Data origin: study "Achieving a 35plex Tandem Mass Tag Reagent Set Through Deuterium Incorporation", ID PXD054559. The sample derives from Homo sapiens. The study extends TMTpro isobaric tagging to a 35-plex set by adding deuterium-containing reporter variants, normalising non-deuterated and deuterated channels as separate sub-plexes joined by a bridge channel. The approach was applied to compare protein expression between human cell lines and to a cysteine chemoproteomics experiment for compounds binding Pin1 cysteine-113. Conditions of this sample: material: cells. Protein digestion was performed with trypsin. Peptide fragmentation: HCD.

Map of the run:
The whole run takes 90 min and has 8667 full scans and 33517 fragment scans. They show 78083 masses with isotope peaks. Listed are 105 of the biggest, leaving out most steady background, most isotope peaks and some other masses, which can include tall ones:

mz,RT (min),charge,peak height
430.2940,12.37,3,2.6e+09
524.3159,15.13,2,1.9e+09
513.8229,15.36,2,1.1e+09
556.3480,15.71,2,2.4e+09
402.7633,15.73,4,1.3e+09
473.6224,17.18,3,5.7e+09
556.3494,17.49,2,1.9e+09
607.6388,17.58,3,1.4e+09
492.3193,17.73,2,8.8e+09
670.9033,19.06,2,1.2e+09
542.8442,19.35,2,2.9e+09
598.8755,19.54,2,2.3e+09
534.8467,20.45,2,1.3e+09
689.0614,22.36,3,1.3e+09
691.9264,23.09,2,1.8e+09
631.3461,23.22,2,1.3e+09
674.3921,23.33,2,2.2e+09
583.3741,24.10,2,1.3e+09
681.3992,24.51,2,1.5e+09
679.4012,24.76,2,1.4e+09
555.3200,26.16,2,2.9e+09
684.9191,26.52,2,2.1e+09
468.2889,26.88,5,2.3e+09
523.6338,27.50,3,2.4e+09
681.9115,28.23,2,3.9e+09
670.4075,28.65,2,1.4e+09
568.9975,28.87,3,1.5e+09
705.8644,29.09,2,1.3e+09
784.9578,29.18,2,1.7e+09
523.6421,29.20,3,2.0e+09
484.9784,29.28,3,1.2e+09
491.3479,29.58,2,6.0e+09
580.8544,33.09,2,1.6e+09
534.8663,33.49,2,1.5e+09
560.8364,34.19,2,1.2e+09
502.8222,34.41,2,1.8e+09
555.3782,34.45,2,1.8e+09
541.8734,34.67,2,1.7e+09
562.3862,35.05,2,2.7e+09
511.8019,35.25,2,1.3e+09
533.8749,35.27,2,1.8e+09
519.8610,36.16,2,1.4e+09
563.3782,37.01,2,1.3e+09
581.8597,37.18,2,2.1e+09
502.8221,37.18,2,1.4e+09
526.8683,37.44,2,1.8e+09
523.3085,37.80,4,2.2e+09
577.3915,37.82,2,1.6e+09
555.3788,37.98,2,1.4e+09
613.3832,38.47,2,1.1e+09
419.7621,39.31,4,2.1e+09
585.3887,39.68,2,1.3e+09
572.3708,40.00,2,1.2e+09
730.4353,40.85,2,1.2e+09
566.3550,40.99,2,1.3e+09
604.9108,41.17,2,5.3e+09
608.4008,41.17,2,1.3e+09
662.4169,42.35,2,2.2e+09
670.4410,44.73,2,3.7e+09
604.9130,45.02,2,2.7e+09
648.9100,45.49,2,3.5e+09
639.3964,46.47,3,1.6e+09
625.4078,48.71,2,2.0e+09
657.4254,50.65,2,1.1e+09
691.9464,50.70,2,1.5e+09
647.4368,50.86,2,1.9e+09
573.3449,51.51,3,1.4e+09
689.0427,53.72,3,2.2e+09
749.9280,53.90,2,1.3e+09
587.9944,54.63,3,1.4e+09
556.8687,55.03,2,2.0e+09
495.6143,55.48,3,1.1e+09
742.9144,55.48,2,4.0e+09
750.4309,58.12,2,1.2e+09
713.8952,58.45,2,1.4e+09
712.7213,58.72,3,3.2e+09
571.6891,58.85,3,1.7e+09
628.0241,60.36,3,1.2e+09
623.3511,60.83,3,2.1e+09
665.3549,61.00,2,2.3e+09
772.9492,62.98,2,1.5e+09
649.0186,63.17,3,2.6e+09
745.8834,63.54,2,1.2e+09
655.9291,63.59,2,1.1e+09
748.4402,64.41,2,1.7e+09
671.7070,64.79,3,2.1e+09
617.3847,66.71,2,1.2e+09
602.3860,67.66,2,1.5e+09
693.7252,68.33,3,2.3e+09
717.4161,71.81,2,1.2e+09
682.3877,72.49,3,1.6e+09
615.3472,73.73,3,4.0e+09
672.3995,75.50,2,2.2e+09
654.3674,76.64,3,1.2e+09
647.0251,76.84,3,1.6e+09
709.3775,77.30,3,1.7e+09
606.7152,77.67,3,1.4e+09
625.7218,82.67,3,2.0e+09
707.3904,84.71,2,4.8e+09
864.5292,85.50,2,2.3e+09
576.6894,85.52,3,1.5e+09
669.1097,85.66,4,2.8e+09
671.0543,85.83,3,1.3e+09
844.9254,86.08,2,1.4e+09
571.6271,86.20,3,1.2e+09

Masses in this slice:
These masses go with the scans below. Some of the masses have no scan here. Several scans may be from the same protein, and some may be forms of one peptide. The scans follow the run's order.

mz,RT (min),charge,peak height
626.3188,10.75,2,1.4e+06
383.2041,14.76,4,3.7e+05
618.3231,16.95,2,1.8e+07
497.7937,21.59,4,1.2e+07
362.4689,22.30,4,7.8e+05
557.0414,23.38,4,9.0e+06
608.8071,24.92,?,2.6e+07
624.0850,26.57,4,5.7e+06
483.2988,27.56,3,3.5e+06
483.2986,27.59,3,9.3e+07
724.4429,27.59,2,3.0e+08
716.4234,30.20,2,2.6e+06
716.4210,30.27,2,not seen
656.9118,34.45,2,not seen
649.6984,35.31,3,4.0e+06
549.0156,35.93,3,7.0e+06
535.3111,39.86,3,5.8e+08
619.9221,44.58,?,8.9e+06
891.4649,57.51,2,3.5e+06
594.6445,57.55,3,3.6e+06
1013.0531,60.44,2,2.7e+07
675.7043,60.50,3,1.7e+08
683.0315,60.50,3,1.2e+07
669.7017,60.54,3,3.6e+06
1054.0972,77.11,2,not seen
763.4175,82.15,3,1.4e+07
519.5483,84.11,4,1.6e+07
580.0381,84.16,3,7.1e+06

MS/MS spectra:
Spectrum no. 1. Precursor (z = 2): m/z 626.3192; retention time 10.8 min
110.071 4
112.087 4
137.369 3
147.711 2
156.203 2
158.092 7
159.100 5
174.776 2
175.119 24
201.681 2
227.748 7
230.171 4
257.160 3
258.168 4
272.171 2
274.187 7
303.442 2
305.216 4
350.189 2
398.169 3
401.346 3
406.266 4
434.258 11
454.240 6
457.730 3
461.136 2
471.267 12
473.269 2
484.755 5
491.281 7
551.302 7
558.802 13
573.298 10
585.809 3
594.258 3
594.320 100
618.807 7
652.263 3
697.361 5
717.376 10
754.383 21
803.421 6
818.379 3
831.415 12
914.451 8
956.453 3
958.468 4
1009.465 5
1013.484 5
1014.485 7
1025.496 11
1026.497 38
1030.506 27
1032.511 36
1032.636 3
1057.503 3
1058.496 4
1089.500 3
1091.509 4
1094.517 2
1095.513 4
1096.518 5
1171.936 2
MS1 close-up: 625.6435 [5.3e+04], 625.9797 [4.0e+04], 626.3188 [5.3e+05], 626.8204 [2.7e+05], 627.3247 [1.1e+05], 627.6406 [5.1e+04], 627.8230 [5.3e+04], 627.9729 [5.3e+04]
Putative IDs: {"[TMTpro]-EGPENM[Oxidation]VR": "very high"}
Protein: Tether containing UBX domain for GLUT4 (ASPSCR1, Q9BZE9)
Annotated peaks: 175.12 y1, 274.19 y2, 818.38 y7, 434.26 b1, 491.28 b2, 717.38 b4, 831.42 b5, 158.09 y1-NH3, 257.16 y2-NH3, 471.27 y4-CH4SO, 697.36 y6-CH4SO, 754.38 y7-CH4SO, 473.27 b2-H2O, 914.45 b6-CH4SO, 406.27 a1, 803.42 a5, 594.32 p-CH4SO^2, 112.09 immonium R-NH3, 305.22 tag ion

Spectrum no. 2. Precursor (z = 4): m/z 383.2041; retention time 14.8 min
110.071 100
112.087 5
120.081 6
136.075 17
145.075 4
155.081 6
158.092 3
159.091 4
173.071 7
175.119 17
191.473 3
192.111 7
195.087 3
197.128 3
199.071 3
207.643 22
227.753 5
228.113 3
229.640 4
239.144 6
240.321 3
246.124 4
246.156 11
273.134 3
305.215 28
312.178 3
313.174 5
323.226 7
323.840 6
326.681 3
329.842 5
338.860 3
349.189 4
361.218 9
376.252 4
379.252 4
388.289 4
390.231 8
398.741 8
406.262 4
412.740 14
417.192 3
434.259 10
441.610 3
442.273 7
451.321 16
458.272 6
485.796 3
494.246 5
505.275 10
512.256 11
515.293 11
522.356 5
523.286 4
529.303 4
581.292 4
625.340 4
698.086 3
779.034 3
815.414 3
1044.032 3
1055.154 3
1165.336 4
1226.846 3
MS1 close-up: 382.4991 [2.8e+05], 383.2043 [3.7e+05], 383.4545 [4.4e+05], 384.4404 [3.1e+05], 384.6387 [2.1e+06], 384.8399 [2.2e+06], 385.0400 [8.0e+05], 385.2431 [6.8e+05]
Putative IDs: {"[TMTpro]-HSWYHGPVSR": "very high"}
Protein: Tyrosine-protein kinase ABL2 (ABL2, P42684) (or a close relative)
Annotated peaks: 175.12 y1, 361.22 y3, 458.27 y4, 229.64 y4^2, 515.29 y5, 326.68 y6^2, 815.41 y7, 442.27 b1, 529.30 b2, 158.09 y1-NH3, 349.19 b3-H2O^2, 110.07 immonium H, 112.09 immonium R-NH3, 136.08 immonium Y, 159.09 immonium W, 305.22 tag ion

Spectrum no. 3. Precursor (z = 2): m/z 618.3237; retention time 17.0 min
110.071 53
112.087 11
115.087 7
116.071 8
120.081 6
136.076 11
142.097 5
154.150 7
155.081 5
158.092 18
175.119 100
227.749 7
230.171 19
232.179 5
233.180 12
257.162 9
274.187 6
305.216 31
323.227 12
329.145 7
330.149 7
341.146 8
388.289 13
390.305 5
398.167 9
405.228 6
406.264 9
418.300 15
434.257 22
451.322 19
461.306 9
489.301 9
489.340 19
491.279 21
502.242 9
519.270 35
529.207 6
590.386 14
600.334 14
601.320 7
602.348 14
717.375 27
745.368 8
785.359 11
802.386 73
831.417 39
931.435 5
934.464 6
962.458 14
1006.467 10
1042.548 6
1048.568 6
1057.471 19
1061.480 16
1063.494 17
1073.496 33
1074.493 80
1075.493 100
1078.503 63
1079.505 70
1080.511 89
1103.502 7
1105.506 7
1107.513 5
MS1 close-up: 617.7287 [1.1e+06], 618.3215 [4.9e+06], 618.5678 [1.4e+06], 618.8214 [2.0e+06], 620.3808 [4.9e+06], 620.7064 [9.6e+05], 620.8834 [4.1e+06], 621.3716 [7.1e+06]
Against scan 1, the neutral mass is about 15.99 Da lighter. The peaks in common include that scan's b1, b2, b4, b5, y1 and y2. Shifted by that mass: scan 1's y7 to 802.39.
Putative IDs: {"[TMTpro]-EGPENMVR": "very high"}
Protein: Tether containing UBX domain for GLUT4 (ASPSCR1, Q9BZE9)
Annotated peaks: 175.12 y1, 274.19 y2, 405.23 y3, 519.27 y4, 745.37 y6, 802.39 y7, 434.26 b1, 491.28 b2, 717.38 b4, 831.42 b5, 962.46 b6, 158.09 y1-NH3, 257.16 y2-NH3, 502.24 y4-NH3, 785.36 y7-NH3, 406.26 a1, 934.46 a6, 341.15 PEN internal, 398.17 GPEN internal, 112.09 immonium R-NH3, 305.22 tag ion

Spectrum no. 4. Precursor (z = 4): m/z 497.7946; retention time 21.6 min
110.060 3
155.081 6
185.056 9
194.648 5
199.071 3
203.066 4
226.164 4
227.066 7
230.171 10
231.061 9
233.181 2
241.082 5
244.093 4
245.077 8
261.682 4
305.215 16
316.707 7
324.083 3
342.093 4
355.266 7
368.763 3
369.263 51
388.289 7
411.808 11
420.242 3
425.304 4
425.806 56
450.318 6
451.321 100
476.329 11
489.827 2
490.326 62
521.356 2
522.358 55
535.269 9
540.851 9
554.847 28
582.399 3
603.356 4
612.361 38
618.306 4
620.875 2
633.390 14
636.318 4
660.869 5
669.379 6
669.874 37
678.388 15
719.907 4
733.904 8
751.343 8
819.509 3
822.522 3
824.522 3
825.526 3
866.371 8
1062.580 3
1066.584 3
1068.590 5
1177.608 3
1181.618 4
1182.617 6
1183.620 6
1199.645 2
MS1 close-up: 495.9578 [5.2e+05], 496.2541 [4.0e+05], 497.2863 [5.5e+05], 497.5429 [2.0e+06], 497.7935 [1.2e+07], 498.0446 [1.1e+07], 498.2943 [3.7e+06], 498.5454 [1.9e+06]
Putative IDs: {"[TMTpro]-K[TMTpro]LEEDDQAK[TMTpro]": "very high"}
Protein: YEATS domain-containing protein 4 (YEATS4, O95619)
Annotated peaks: 451.32 y1, 226.16 y1^2, 522.36 y2, 261.68 y2^2, 369.26 b1^2, 425.81 b2^2, 490.33 b3^2, 554.85 b4^2, 612.36 b5^2, 669.87 b6^2, 733.90 b7^2, 633.39 y3-NH3, 603.36 b5-H2O^2, 660.87 b6-H2O^2, 203.07 DD-CO internal, 227.07 ED-H2O internal, 231.06 DD internal, 244.09 DQ internal, 245.08 ED internal, 305.22 tag ion

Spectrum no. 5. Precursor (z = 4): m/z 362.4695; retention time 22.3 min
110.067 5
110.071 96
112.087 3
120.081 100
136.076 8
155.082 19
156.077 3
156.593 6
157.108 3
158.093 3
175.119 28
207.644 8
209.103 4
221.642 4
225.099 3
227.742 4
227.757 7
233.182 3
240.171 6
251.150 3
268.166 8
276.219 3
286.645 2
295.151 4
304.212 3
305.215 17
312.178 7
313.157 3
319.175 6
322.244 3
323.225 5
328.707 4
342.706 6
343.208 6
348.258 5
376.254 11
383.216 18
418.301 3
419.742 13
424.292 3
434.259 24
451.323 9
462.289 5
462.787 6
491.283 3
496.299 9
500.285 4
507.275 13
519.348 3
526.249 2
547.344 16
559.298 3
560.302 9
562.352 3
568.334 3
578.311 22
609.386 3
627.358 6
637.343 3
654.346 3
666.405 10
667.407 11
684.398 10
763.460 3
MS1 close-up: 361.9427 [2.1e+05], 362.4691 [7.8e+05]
Putative IDs: {"[TMTpro]-ELHPGLLAHR": "very high"}
Protein: Arf-GAP with coiled-coil, ANK repeat and PH domain-containing protein 3 (ACAP3, Q96P50)
Annotated peaks: 175.12 y1, 312.18 y2, 156.59 y2^2, 383.22 y3, 496.30 y4, 609.39 y5, 666.41 y6, 763.46 y7, 434.26 b1, 547.34 b2, 684.40 b3, 342.71 b3^2, 419.74 b5^2, 157.11 y1-H2O, 158.09 y1-NH3, 295.15 y2-NH3, 519.35 a2, 155.08 PG internal, 209.10 AH internal, 251.15 LH internal, 268.17 PGL internal, 110.07 immonium H, 112.09 immonium R-NH3, 305.22 tag ion

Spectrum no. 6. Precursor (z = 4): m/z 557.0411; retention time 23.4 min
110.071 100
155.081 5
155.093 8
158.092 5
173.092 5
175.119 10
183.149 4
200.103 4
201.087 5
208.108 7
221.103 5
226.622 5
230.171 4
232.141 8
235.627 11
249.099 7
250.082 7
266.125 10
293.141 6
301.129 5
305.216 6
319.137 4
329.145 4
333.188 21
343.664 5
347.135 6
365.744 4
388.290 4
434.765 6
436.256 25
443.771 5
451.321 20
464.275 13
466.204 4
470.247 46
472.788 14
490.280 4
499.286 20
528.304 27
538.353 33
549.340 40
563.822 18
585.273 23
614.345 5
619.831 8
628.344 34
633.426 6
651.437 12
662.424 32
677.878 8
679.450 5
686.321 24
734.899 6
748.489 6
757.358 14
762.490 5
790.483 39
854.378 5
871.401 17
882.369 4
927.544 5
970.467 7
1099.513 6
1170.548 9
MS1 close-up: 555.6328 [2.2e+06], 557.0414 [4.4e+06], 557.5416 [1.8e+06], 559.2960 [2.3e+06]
Putative IDs: {"[TMTpro]-MLLQHQAEVNATDHTGR": "very high"}
Protein: Serine/threonine-protein phosphatase 6 regulatory ankyrin repeat subunit C (ANKRD52, Q8NB46)
Annotated peaks: 175.12 y1, 232.14 y2, 333.19 y3, 470.25 y4, 235.63 y4^2, 585.27 y5, 293.14 y5^2, 686.32 y6, 343.66 y6^2, 757.36 y7, 871.40 y8, 970.47 y9, 1099.51 y10, 1170.55 y11, 436.26 b1, 549.34 b2, 662.42 b3, 790.48 b4, 927.54 b5, 464.28 b5^2, 528.30 b6^2, 563.82 b7^2, 628.34 b8^2, 677.88 b9^2, 734.90 b10^2, 158.09 y1-NH3, 226.62 y4-H2O^2, 854.38 y8-NH3, 619.83 b8-NH3^2, 762.49 a4, 155.08 AT-H2O internal, 173.09 AT internal, 200.10 QA internal, 201.09 AE internal, 266.13 QH internal, 329.15 QAE internal, 466.20 HQAE internal, 110.07 immonium H, 305.22 tag ion

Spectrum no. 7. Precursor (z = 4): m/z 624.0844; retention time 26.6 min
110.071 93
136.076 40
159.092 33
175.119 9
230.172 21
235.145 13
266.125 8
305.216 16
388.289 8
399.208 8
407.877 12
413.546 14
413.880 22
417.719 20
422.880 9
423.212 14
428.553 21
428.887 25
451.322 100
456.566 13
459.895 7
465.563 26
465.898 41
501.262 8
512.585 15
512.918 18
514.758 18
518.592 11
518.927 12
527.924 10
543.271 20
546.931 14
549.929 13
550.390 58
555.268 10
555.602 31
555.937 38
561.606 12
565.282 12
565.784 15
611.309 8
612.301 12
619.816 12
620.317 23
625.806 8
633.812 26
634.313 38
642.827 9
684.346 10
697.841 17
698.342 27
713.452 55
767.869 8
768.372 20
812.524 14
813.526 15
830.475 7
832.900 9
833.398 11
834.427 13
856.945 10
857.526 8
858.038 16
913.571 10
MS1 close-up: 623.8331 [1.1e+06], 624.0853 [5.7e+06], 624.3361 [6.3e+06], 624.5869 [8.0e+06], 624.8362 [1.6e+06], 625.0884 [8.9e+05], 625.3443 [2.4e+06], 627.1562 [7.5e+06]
Putative IDs: {"[TMTpro]-REEDGHTHQWTVYVK[TMTpro]": "very high"}
Protein: YEATS domain-containing protein 4 (YEATS4, O95619)
Annotated peaks: 451.32 y1, 550.39 y2, 713.45 y3, 812.52 y4, 913.57 y5, 834.43 b4, 417.72 b4^2, 514.76 b6^2, 565.28 b7^2, 633.81 b8^2, 422.88 b8^3, 697.84 b9^2, 465.56 b9^3, 832.90 b11-NH3^2, 266.13 HQ internal, 110.07 immonium H, 136.08 immonium Y, 159.09 immonium W, 305.22 tag ion, 423.21 b8^3 M+1, 465.90 b9^3 M+1, 565.78 b7^2 M+1, 634.31 b8^2 M+1, 698.34 b9^2 M+1, 833.40 b11-NH3^2 M+1

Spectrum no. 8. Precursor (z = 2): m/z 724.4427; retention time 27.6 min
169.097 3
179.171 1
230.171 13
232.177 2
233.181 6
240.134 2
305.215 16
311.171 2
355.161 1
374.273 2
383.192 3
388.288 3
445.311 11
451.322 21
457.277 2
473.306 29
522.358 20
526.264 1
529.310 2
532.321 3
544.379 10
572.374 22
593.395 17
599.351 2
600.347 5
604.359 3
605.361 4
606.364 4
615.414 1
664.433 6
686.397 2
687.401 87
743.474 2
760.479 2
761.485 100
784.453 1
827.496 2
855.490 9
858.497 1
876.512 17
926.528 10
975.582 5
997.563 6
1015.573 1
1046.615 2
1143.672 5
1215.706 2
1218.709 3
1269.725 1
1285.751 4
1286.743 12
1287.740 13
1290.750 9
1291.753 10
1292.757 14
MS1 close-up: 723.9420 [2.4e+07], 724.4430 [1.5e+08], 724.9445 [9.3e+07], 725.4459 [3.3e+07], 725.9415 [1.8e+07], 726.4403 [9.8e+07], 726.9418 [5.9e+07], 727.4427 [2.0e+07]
Putative IDs: {"[TMTpro]-PAVDPAAAK[TMTpro]": "very high"}
Protein: Anamorsin (CIAPIN1, Q6FI81)
Annotated peaks: 451.32 y1, 522.36 y2, 593.40 y3, 664.43 y4, 761.49 y5, 876.51 y6, 975.58 y7, 1046.62 y8, 473.31 b2, 572.37 b3, 687.40 b4, 784.45 b5, 855.49 b6, 926.53 b7, 997.56 b8, 858.50 y6-H2O, 374.27 a1, 445.31 a2, 544.38 a3, 827.50 a6, 169.10 PA internal, 240.13 PAA internal, 311.17 PAAA internal, 355.16 DPAA internal, 383.19 AVDP internal, 305.22 tag ion

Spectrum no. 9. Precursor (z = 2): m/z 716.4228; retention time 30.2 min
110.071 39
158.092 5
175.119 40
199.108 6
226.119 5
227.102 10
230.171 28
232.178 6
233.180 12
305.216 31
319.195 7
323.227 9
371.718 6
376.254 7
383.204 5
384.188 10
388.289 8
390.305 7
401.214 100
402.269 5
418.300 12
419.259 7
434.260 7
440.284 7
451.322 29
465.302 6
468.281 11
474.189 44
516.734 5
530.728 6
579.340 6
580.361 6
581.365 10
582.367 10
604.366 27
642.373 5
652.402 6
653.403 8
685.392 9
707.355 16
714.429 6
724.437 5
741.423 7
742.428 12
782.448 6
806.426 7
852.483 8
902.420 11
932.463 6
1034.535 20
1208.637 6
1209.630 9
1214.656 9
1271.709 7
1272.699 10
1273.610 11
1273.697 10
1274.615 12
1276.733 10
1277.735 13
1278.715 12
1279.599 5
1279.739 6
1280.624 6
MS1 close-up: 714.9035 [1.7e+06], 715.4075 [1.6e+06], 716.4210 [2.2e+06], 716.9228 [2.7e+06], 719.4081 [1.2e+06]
Putative IDs: {"[TMTpro]-YLAAEEK[TMTpro]": "high"}
Protein: Otoferlin (OTOF, Q9HC10) (or a close relative)
Annotated peaks: 451.32 y1, 580.36 y2, 468.28 b1, 581.37 b2, 652.40 b3, 852.48 b5, 440.28 a1, 305.22 tag ion

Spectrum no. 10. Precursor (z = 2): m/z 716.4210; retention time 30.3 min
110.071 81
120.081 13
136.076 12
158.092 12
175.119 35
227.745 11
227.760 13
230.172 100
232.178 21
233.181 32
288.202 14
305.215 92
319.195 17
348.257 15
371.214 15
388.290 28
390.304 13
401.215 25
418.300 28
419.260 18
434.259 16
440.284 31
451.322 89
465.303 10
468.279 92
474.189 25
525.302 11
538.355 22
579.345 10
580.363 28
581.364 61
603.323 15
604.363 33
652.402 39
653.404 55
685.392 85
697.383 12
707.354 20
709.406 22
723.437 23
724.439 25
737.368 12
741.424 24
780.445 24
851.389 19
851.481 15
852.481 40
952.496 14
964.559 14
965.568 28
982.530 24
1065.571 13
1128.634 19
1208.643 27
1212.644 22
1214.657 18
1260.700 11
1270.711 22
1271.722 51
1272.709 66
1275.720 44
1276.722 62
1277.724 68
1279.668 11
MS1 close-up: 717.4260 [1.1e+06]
The same precursor as scan 9 and at about the same time. Shared peaks include that scan's b1, b2, b3, b5, y1 and y2.
Putative IDs: {"[TMTpro]-YLAAEEK[TMTpro]": "very high"}
Protein: Otoferlin (OTOF, Q9HC10) (or a close relative)
Annotated peaks: 451.32 y1, 580.36 y2, 709.41 y3, 780.45 y4, 851.48 y5, 964.56 y6, 468.28 b1, 581.36 b2, 652.40 b3, 723.44 b4, 852.48 b5, 440.28 a1, 136.08 immonium Y, 305.22 tag ion

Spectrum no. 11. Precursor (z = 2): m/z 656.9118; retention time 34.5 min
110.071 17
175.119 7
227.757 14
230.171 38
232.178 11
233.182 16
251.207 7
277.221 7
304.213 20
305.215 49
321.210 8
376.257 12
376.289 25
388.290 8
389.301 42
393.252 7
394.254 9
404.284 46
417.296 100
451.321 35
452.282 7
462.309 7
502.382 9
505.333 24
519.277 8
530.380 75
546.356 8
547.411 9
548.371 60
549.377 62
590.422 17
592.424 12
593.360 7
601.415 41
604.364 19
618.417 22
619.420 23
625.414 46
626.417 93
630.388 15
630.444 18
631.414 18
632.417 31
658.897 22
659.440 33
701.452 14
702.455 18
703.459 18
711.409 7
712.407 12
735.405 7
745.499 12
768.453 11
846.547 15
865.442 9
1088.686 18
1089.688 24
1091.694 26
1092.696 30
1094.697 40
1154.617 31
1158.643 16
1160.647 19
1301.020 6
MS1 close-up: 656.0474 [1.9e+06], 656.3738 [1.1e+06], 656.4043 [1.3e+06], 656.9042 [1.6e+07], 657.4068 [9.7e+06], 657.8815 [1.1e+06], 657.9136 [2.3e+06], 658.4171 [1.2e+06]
Putative IDs: unidentified

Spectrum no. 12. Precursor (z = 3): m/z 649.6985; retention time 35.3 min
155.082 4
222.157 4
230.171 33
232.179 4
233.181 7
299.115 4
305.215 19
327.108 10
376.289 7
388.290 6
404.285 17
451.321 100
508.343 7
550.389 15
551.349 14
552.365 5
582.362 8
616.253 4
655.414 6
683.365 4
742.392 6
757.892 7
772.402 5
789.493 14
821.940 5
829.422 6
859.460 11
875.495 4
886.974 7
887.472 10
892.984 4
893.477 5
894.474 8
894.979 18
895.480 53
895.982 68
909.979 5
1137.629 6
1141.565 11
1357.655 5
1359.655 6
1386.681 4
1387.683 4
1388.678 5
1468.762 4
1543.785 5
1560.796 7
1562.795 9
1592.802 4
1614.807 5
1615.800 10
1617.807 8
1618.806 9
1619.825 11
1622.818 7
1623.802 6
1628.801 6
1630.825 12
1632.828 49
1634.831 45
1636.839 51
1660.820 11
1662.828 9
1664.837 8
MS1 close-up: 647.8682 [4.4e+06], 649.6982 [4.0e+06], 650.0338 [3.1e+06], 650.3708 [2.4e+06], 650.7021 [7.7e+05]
Putative IDs: {"[TMTpro]-VFVRPTNSC[Carbamidomethyl]MK[TMTpro]": "very high"}
Protein: Ephrin-A5 (EFNA5, P52803)
Annotated peaks: 451.32 y1, 582.36 y2, 742.39 y3, 829.42 y4, 1141.57 y7, 1543.79 y10, 772.40 y10^2, 404.29 b1, 551.35 b2, 683.37 b9^2, 789.49 b4-NH3, 376.29 a1, 305.22 tag ion

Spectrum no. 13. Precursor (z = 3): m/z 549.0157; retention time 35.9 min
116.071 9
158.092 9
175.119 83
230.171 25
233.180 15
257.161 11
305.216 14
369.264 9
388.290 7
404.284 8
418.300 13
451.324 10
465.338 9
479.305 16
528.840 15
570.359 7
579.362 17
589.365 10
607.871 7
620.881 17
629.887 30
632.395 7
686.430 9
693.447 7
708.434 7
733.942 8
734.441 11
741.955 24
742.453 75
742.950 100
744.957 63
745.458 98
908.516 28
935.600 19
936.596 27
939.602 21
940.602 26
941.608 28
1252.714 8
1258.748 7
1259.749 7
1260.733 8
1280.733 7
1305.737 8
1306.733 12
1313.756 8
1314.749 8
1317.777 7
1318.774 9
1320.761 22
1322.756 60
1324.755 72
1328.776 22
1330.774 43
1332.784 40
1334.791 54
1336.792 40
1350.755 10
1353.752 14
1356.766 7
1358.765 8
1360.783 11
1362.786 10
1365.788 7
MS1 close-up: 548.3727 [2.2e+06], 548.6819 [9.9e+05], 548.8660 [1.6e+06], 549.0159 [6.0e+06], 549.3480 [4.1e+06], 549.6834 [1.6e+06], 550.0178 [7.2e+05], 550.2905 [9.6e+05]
Putative IDs: {"[TMTpro]-K[TMTpro]YGVTTIVR": "low", "[TMTpro]-K[TMTpro]YGVTTLVR": "low"}
The I/L forms fit the peaks equally well.
Protein: Protein tyrosine phosphatase type IVA 2 (PTP4A2, Q12974) (or a close relative)
Annotated peaks for the first candidate: 175.12 y1, 589.37 y5, 745.46 y7, 908.52 y8, 369.26 b1^2, 479.31 b3^2, 528.84 b4^2, 579.36 b5^2, 629.89 b6^2, 686.43 b7^2, 158.09 y1-NH3, 257.16 y2-NH3, 939.60 b3-H2O, 570.36 b5-H2O^2, 620.88 b6-H2O^2, 305.22 tag ion

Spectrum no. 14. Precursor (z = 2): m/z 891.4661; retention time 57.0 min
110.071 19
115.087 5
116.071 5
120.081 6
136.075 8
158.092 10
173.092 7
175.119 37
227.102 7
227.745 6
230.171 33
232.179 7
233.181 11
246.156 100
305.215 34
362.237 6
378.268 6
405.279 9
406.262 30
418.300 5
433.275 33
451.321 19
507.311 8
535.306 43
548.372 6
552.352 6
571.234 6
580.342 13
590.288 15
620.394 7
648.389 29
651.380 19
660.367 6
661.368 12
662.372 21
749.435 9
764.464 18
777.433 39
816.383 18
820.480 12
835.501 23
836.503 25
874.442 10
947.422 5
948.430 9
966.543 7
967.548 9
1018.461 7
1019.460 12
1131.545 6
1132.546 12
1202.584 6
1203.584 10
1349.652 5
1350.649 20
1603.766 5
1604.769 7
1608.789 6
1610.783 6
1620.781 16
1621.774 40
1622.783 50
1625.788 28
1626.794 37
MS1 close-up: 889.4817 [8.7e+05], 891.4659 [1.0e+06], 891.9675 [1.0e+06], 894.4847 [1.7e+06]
Putative IDs: {"[TMTpro]-QFALAMPEATGDAR": "very high"}
Protein: Probable cysteine--tRNA ligase, mitochondrial (CARS2, Q9HA77)
Annotated peaks: 175.12 y1, 246.16 y2, 590.29 y6, 816.38 y8, 947.42 y9, 1018.46 y10, 1131.55 y11, 1202.58 y12, 1349.65 y13, 433.28 b1, 580.34 b2, 651.38 b3, 764.46 b4, 835.50 b5, 966.54 b6, 158.09 y1-NH3, 405.28 a1, 552.35 a2, 571.23 PEATGD internal, 120.08 immonium F, 305.22 tag ion, 836.50 b5 M+1

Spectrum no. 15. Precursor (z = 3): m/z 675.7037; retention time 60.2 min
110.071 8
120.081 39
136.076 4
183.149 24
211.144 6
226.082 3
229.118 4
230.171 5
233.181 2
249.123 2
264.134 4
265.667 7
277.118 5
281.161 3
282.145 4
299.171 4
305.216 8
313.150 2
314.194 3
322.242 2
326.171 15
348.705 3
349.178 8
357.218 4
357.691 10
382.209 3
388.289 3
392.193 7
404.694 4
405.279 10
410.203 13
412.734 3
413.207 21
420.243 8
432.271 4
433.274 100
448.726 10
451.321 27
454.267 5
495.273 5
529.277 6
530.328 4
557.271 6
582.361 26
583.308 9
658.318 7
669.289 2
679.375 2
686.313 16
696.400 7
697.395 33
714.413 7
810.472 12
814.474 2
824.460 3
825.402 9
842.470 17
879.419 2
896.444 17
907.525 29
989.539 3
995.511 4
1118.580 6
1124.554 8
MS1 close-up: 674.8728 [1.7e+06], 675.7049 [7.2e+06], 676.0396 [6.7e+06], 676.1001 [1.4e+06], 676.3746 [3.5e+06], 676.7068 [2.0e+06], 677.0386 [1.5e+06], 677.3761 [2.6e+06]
Putative IDs: {"[TMTpro]-QPPSQFEPLDMK[TMTpro]": "very high"}
Protein: DNA replication licensing factor MCM7 (MCM7, P33993)
Annotated peaks: 451.32 y1, 582.36 y2, 697.40 y3, 810.47 y4, 907.53 y5, 454.27 y5^2, 433.27 b1, 530.33 b2, 714.41 b4, 842.47 b5, 989.54 b6, 1118.58 b7, 679.38 y3-H2O, 696.40 b4-H2O, 824.46 b5-H2O, 405.28 a1, 814.47 a5, 183.15 PL-CO internal, 211.14 PL internal, 229.12 LD internal, 249.12 FE-CO internal, 264.13 PPS-H2O internal, 277.12 FE internal, 282.15 PPS internal, 313.15 PSQ internal, 326.17 PLD internal, 410.20 PPSQ internal, 557.27 PPSQF internal, 686.31 PPSQFE internal, 120.08 immonium F, 305.22 tag ion

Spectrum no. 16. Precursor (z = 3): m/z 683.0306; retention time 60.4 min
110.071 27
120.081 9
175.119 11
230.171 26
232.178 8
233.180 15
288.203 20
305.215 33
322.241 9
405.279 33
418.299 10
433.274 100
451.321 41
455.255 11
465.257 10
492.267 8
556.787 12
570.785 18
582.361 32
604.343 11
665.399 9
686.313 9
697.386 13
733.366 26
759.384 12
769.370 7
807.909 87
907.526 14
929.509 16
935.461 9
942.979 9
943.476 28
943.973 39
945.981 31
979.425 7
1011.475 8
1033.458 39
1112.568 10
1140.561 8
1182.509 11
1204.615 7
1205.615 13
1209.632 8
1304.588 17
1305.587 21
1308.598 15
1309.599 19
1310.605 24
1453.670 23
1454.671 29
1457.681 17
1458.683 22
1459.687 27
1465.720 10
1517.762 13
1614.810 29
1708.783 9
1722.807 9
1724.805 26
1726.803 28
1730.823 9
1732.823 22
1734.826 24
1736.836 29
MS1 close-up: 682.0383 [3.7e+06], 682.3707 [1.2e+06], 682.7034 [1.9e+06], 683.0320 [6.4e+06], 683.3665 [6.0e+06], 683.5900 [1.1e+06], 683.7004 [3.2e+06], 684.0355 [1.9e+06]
Compared with scan 15, the neutral mass is about 21.98 Da heavier. The peaks in common include scan 15's b1, y1, y2, y3 and y5. Moved by the same mass: that scan's b7 to 1140.56.
Putative IDs: {"[TMTpro]-QPPSQFEPLDMK[TMTpro] with a sodium ion in place of a proton (+21.982 Da) (unlocalised)": "high"}
Protein: DNA replication licensing factor MCM7 (MCM7, P33993)
Annotated peaks: 451.32 y1, 582.36 y2, 697.39 y3, 907.53 y5, 1205.62 y7, 1517.76 y10, 759.38 y10^2, 1614.81 y11, 807.91 y11^2, 433.27 b1, 1140.56 b7, 1465.72 b10, 405.28 a1, 1112.57 a7, 120.08 immonium F, 305.22 tag ion

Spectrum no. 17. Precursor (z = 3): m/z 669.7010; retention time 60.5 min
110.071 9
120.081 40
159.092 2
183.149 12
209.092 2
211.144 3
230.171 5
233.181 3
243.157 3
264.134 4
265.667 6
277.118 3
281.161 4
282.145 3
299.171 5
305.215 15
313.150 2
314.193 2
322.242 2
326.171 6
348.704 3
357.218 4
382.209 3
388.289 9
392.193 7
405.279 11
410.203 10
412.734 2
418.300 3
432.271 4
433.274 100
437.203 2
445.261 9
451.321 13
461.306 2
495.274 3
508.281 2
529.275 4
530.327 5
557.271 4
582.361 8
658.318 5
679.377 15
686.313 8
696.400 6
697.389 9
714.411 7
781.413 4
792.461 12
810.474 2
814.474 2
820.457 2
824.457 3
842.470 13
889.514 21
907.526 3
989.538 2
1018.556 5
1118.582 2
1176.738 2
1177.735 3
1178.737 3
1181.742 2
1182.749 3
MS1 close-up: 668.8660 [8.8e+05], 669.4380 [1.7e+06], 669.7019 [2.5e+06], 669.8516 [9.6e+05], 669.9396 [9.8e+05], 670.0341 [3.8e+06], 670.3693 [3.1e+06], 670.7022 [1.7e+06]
Relative to scan 15, the neutral mass is about 18.01 Da lighter. Recurring here: that scan's b1, b2, b4, b5, b6, b7, y1 and y2. Moved by the same mass, divided by the ion's charge: scan 15's y3 to 679.38, y4 to 792.46, y5 to 889.51, y5^2 to 445.26.
Putative IDs: {"[TMTpro]-QPPSQFEPLD[Dehydrated]MK[TMTpro]": "high"}
Protein: DNA replication licensing factor MCM7 (MCM7, P33993)
Annotated peaks: 451.32 y1, 582.36 y2, 679.38 y3, 792.46 y4, 889.51 y5, 445.26 y5^2, 1018.56 y6, 433.27 b1, 530.33 b2, 714.41 b4, 842.47 b5, 989.54 b6, 1118.58 b7, 696.40 b4-H2O, 697.39 b4-NH3, 824.46 b5-H2O, 405.28 a1, 814.47 a5, 183.15 PL-CO internal, 211.14 PL internal, 264.13 PPS-H2O internal, 277.12 FE internal, 282.15 PPS internal, 313.15 PSQ internal, 410.20 PPSQ internal, 437.20 EPLD[Dehydrated] internal, 557.27 PPSQF internal, 686.31 PPSQFE internal, 120.08 immonium F, 305.22 tag ion

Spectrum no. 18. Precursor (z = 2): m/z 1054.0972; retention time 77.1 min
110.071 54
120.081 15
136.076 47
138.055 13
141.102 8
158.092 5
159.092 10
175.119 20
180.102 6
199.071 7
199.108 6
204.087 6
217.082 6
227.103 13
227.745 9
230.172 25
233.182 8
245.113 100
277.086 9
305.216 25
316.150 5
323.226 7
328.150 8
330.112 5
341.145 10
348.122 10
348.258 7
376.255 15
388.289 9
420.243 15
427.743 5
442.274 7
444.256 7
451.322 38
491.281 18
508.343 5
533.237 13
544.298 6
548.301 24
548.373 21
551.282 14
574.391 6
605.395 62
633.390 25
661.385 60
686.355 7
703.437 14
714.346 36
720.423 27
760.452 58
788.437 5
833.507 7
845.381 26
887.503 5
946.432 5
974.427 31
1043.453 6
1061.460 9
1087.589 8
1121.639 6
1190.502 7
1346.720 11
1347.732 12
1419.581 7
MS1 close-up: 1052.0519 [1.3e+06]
Putative IDs: {"[TMTpro]-ADGIVPETWIDGPK[TMTpro] with an M+1 precursor": "very high"}
Protein: Large ribosomal subunit protein uL24m (MRPL24, Q96A35)
Annotated peaks: 451.32 y1, 548.37 y2, 605.40 y3, 720.42 y4, 833.51 y5, 1346.72 y9, 376.26 b1, 491.28 b2, 548.30 b3, 661.39 b4, 760.45 b5, 1087.59 b8, 348.26 a1, 633.39 a4, 328.15 PET internal, 159.09 immonium W, 305.22 tag ion, 1347.73 y9 M+1

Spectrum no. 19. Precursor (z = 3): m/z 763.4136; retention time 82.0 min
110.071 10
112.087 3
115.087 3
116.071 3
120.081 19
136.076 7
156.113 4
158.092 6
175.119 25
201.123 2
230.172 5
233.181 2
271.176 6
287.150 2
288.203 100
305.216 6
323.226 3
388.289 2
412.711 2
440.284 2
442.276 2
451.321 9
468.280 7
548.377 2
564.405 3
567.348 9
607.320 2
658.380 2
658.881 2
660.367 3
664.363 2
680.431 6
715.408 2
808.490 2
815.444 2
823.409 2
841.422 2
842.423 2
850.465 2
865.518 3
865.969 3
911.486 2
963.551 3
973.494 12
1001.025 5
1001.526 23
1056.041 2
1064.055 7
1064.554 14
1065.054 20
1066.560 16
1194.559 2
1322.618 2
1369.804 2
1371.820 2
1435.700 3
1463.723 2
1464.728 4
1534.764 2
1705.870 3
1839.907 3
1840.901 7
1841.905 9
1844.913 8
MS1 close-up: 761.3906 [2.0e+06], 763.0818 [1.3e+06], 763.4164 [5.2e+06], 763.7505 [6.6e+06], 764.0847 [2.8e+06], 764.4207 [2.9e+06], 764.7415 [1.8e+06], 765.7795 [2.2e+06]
Putative IDs: {"[TMTpro]-YVLQGFFRPSETVGDLR": "high"}
Protein: Tether containing UBX domain for GLUT4 (ASPSCR1, Q9BZE9)
Annotated peaks: 175.12 y1, 288.20 y2, 660.37 y6, 973.49 y9, 468.28 b1, 567.35 b2, 680.43 b3, 808.49 b4, 865.52 b5, 658.38 b8^2, 1001.03 b15^2, 158.09 y1-NH3, 271.18 y2-NH3, 1463.72 y13-NH3, 440.28 a1, 201.12 TV internal, 112.09 immonium R-NH3, 120.08 immonium F, 136.08 immonium Y, 305.22 tag ion, 658.88 b8^2 M+1

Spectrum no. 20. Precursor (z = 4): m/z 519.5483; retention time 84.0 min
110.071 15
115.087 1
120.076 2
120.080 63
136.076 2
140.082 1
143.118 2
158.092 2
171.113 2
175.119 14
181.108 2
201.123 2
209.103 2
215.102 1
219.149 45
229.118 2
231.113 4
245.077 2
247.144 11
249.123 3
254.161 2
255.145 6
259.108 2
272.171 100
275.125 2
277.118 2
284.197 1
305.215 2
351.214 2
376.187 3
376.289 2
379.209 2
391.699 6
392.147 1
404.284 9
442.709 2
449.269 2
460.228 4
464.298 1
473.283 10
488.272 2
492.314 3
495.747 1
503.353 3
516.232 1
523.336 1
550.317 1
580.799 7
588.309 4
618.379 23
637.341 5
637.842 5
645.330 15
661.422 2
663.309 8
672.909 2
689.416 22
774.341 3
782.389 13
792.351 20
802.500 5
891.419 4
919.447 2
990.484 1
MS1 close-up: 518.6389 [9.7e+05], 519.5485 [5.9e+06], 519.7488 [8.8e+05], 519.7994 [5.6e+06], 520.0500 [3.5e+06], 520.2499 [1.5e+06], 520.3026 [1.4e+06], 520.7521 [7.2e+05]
Putative IDs: {"[TMTpro]-VVDAILGLAHHGN[Deamidated]GQLR": "very high"}
Protein: Probable cysteine--tRNA ligase, mitochondrial (CARS2, Q9HA77)
Annotated peaks: 175.12 y1, 473.28 y4, 588.31 y5, 645.33 y6, 782.39 y7, 391.70 y7^2, 919.45 y8, 460.23 y8^2, 990.48 y9, 495.75 y9^2, 580.80 y11^2, 637.34 y12^2, 404.28 b1, 503.35 b2, 618.38 b3, 689.42 b4, 802.50 b5, 158.09 y1-NH3, 376.29 a1, 661.42 a4, 284.20 ILG internal, 379.21 GLAH internal, 110.07 immonium H, 305.22 tag ion, 637.84 y12^2 M+1

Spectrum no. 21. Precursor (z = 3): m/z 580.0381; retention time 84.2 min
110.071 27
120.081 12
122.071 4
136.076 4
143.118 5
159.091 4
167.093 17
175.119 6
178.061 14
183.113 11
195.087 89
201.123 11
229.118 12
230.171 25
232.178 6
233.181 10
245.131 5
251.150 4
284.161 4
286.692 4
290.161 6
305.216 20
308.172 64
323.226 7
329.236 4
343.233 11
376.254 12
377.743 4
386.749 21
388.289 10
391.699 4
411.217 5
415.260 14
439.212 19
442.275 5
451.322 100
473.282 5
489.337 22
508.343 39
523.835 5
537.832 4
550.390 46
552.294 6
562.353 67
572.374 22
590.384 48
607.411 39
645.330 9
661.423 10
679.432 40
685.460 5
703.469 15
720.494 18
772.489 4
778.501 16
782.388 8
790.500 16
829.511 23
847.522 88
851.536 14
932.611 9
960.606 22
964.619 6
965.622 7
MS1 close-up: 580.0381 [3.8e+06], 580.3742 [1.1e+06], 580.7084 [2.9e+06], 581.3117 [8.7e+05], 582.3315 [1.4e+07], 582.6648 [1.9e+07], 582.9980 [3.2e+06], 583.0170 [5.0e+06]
Putative IDs: {"[TMTpro]-ALTLSGLVEVK[TMTpro]": "very high"}
Protein: Anamorsin (CIAPIN1, Q6FI81)
Annotated peaks: 451.32 y1, 550.39 y2, 679.43 y3, 778.50 y4, 376.25 b1, 489.34 b2, 590.38 b3, 703.47 b4, 790.50 b5, 847.52 b6, 960.61 b7, 661.42 y3-H2O, 572.37 b3-H2O, 685.46 b4-H2O, 772.49 b5-H2O, 829.51 b6-H2O, 932.61 a7, 183.11 LS-H2O internal, 201.12 LS internal, 229.12 VE internal, 305.22 tag ion

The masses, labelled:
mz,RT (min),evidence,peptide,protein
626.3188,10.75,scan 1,[TMTpro]-EGPENM[Oxidation]VR,ASPSCR1
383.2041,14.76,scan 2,[TMTpro]-HSWYHGPVSR,ABL2 (or a close relative)
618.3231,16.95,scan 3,[TMTpro]-EGPENMVR,ASPSCR1
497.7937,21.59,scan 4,[TMTpro]-K[TMTpro]LEEDDQAK[TMTpro],YEATS4
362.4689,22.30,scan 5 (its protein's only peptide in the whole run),[TMTpro]-ELHPGLLAHR,ACAP3 (rests on one peptide)
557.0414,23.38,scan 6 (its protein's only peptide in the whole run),[TMTpro]-MLLQHQAEVNATDHTGR,ANKRD52 (rests on one peptide)
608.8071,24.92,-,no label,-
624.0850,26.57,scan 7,[TMTpro]-REEDGHTHQWTVYVK[TMTpro],YEATS4
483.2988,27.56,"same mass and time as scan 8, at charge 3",[TMTpro]-PAVDPAAAK[TMTpro],CIAPIN1
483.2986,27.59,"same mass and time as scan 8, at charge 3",[TMTpro]-PAVDPAAAK[TMTpro],CIAPIN1
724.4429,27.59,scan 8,[TMTpro]-PAVDPAAAK[TMTpro],CIAPIN1
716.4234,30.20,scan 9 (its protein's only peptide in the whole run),[TMTpro]-YLAAEEK[TMTpro],OTOF (or a close relative) (rests on one peptide)
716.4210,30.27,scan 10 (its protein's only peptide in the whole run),[TMTpro]-YLAAEEK[TMTpro],OTOF (or a close relative) (rests on one peptide)
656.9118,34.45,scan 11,no label,-
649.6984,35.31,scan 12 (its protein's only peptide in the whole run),[TMTpro]-VFVRPTNSC[Carbamidomethyl]MK[TMTpro],EFNA5 (rests on one peptide)
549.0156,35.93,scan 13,[TMTpro]-K[TMTpro]YGVTTIVR (I or L uncertain),PTP4A2 (or a close relative)
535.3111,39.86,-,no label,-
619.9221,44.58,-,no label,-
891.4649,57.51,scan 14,[TMTpro]-QFALAMPEATGDAR,CARS2
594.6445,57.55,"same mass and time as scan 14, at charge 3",[TMTpro]-QFALAMPEATGDAR,CARS2
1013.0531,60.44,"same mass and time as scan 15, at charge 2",[TMTpro]-QPPSQFEPLDMK[TMTpro],MCM7
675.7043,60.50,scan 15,[TMTpro]-QPPSQFEPLDMK[TMTpro],MCM7
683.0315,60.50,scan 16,[TMTpro]-QPPSQFEPLDMK[TMTpro] with a sodium ion in place of a proton (+21.982 Da) (unlocalised),MCM7
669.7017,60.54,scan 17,[TMTpro]-QPPSQFEPLD[Dehydrated]MK[TMTpro],MCM7
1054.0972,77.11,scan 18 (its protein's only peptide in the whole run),[TMTpro]-ADGIVPETWIDGPK[TMTpro] with an M+1 precursor,MRPL24 (rests on one peptide)
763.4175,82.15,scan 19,[TMTpro]-YVLQGFFRPSETVGDLR,ASPSCR1
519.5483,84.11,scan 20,[TMTpro]-VVDAILGLAHHGN[Deamidated]GQLR,CARS2
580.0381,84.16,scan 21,[TMTpro]-ALTLSGLVEVK[TMTpro],CIAPIN1

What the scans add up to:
- Scans 1, 3 and 19: 2 peptides of Tether containing UBX domain for GLUT4 (ASPSCR1, Q9BZE9). These scans cover residues 86-93 and 401-417 of its 553 residues.
- Scans 4 and 7: 2 peptides of YEATS domain-containing protein 4 (YEATS4, O95619). These scans cover residues 38-52 and 217-225 of its 227 residues.
- Scans 8 and 21: 2 peptides of Anamorsin (CIAPIN1, Q6FI81). These scans cover residues 118-128 and 188-196 of its 312 residues.
- Scans 14 and 20: 2 peptides of Probable cysteine--tRNA ligase, mitochondrial (CARS2, Q9HA77). These scans cover residues 419-435 and 499-512 of its 564 residues.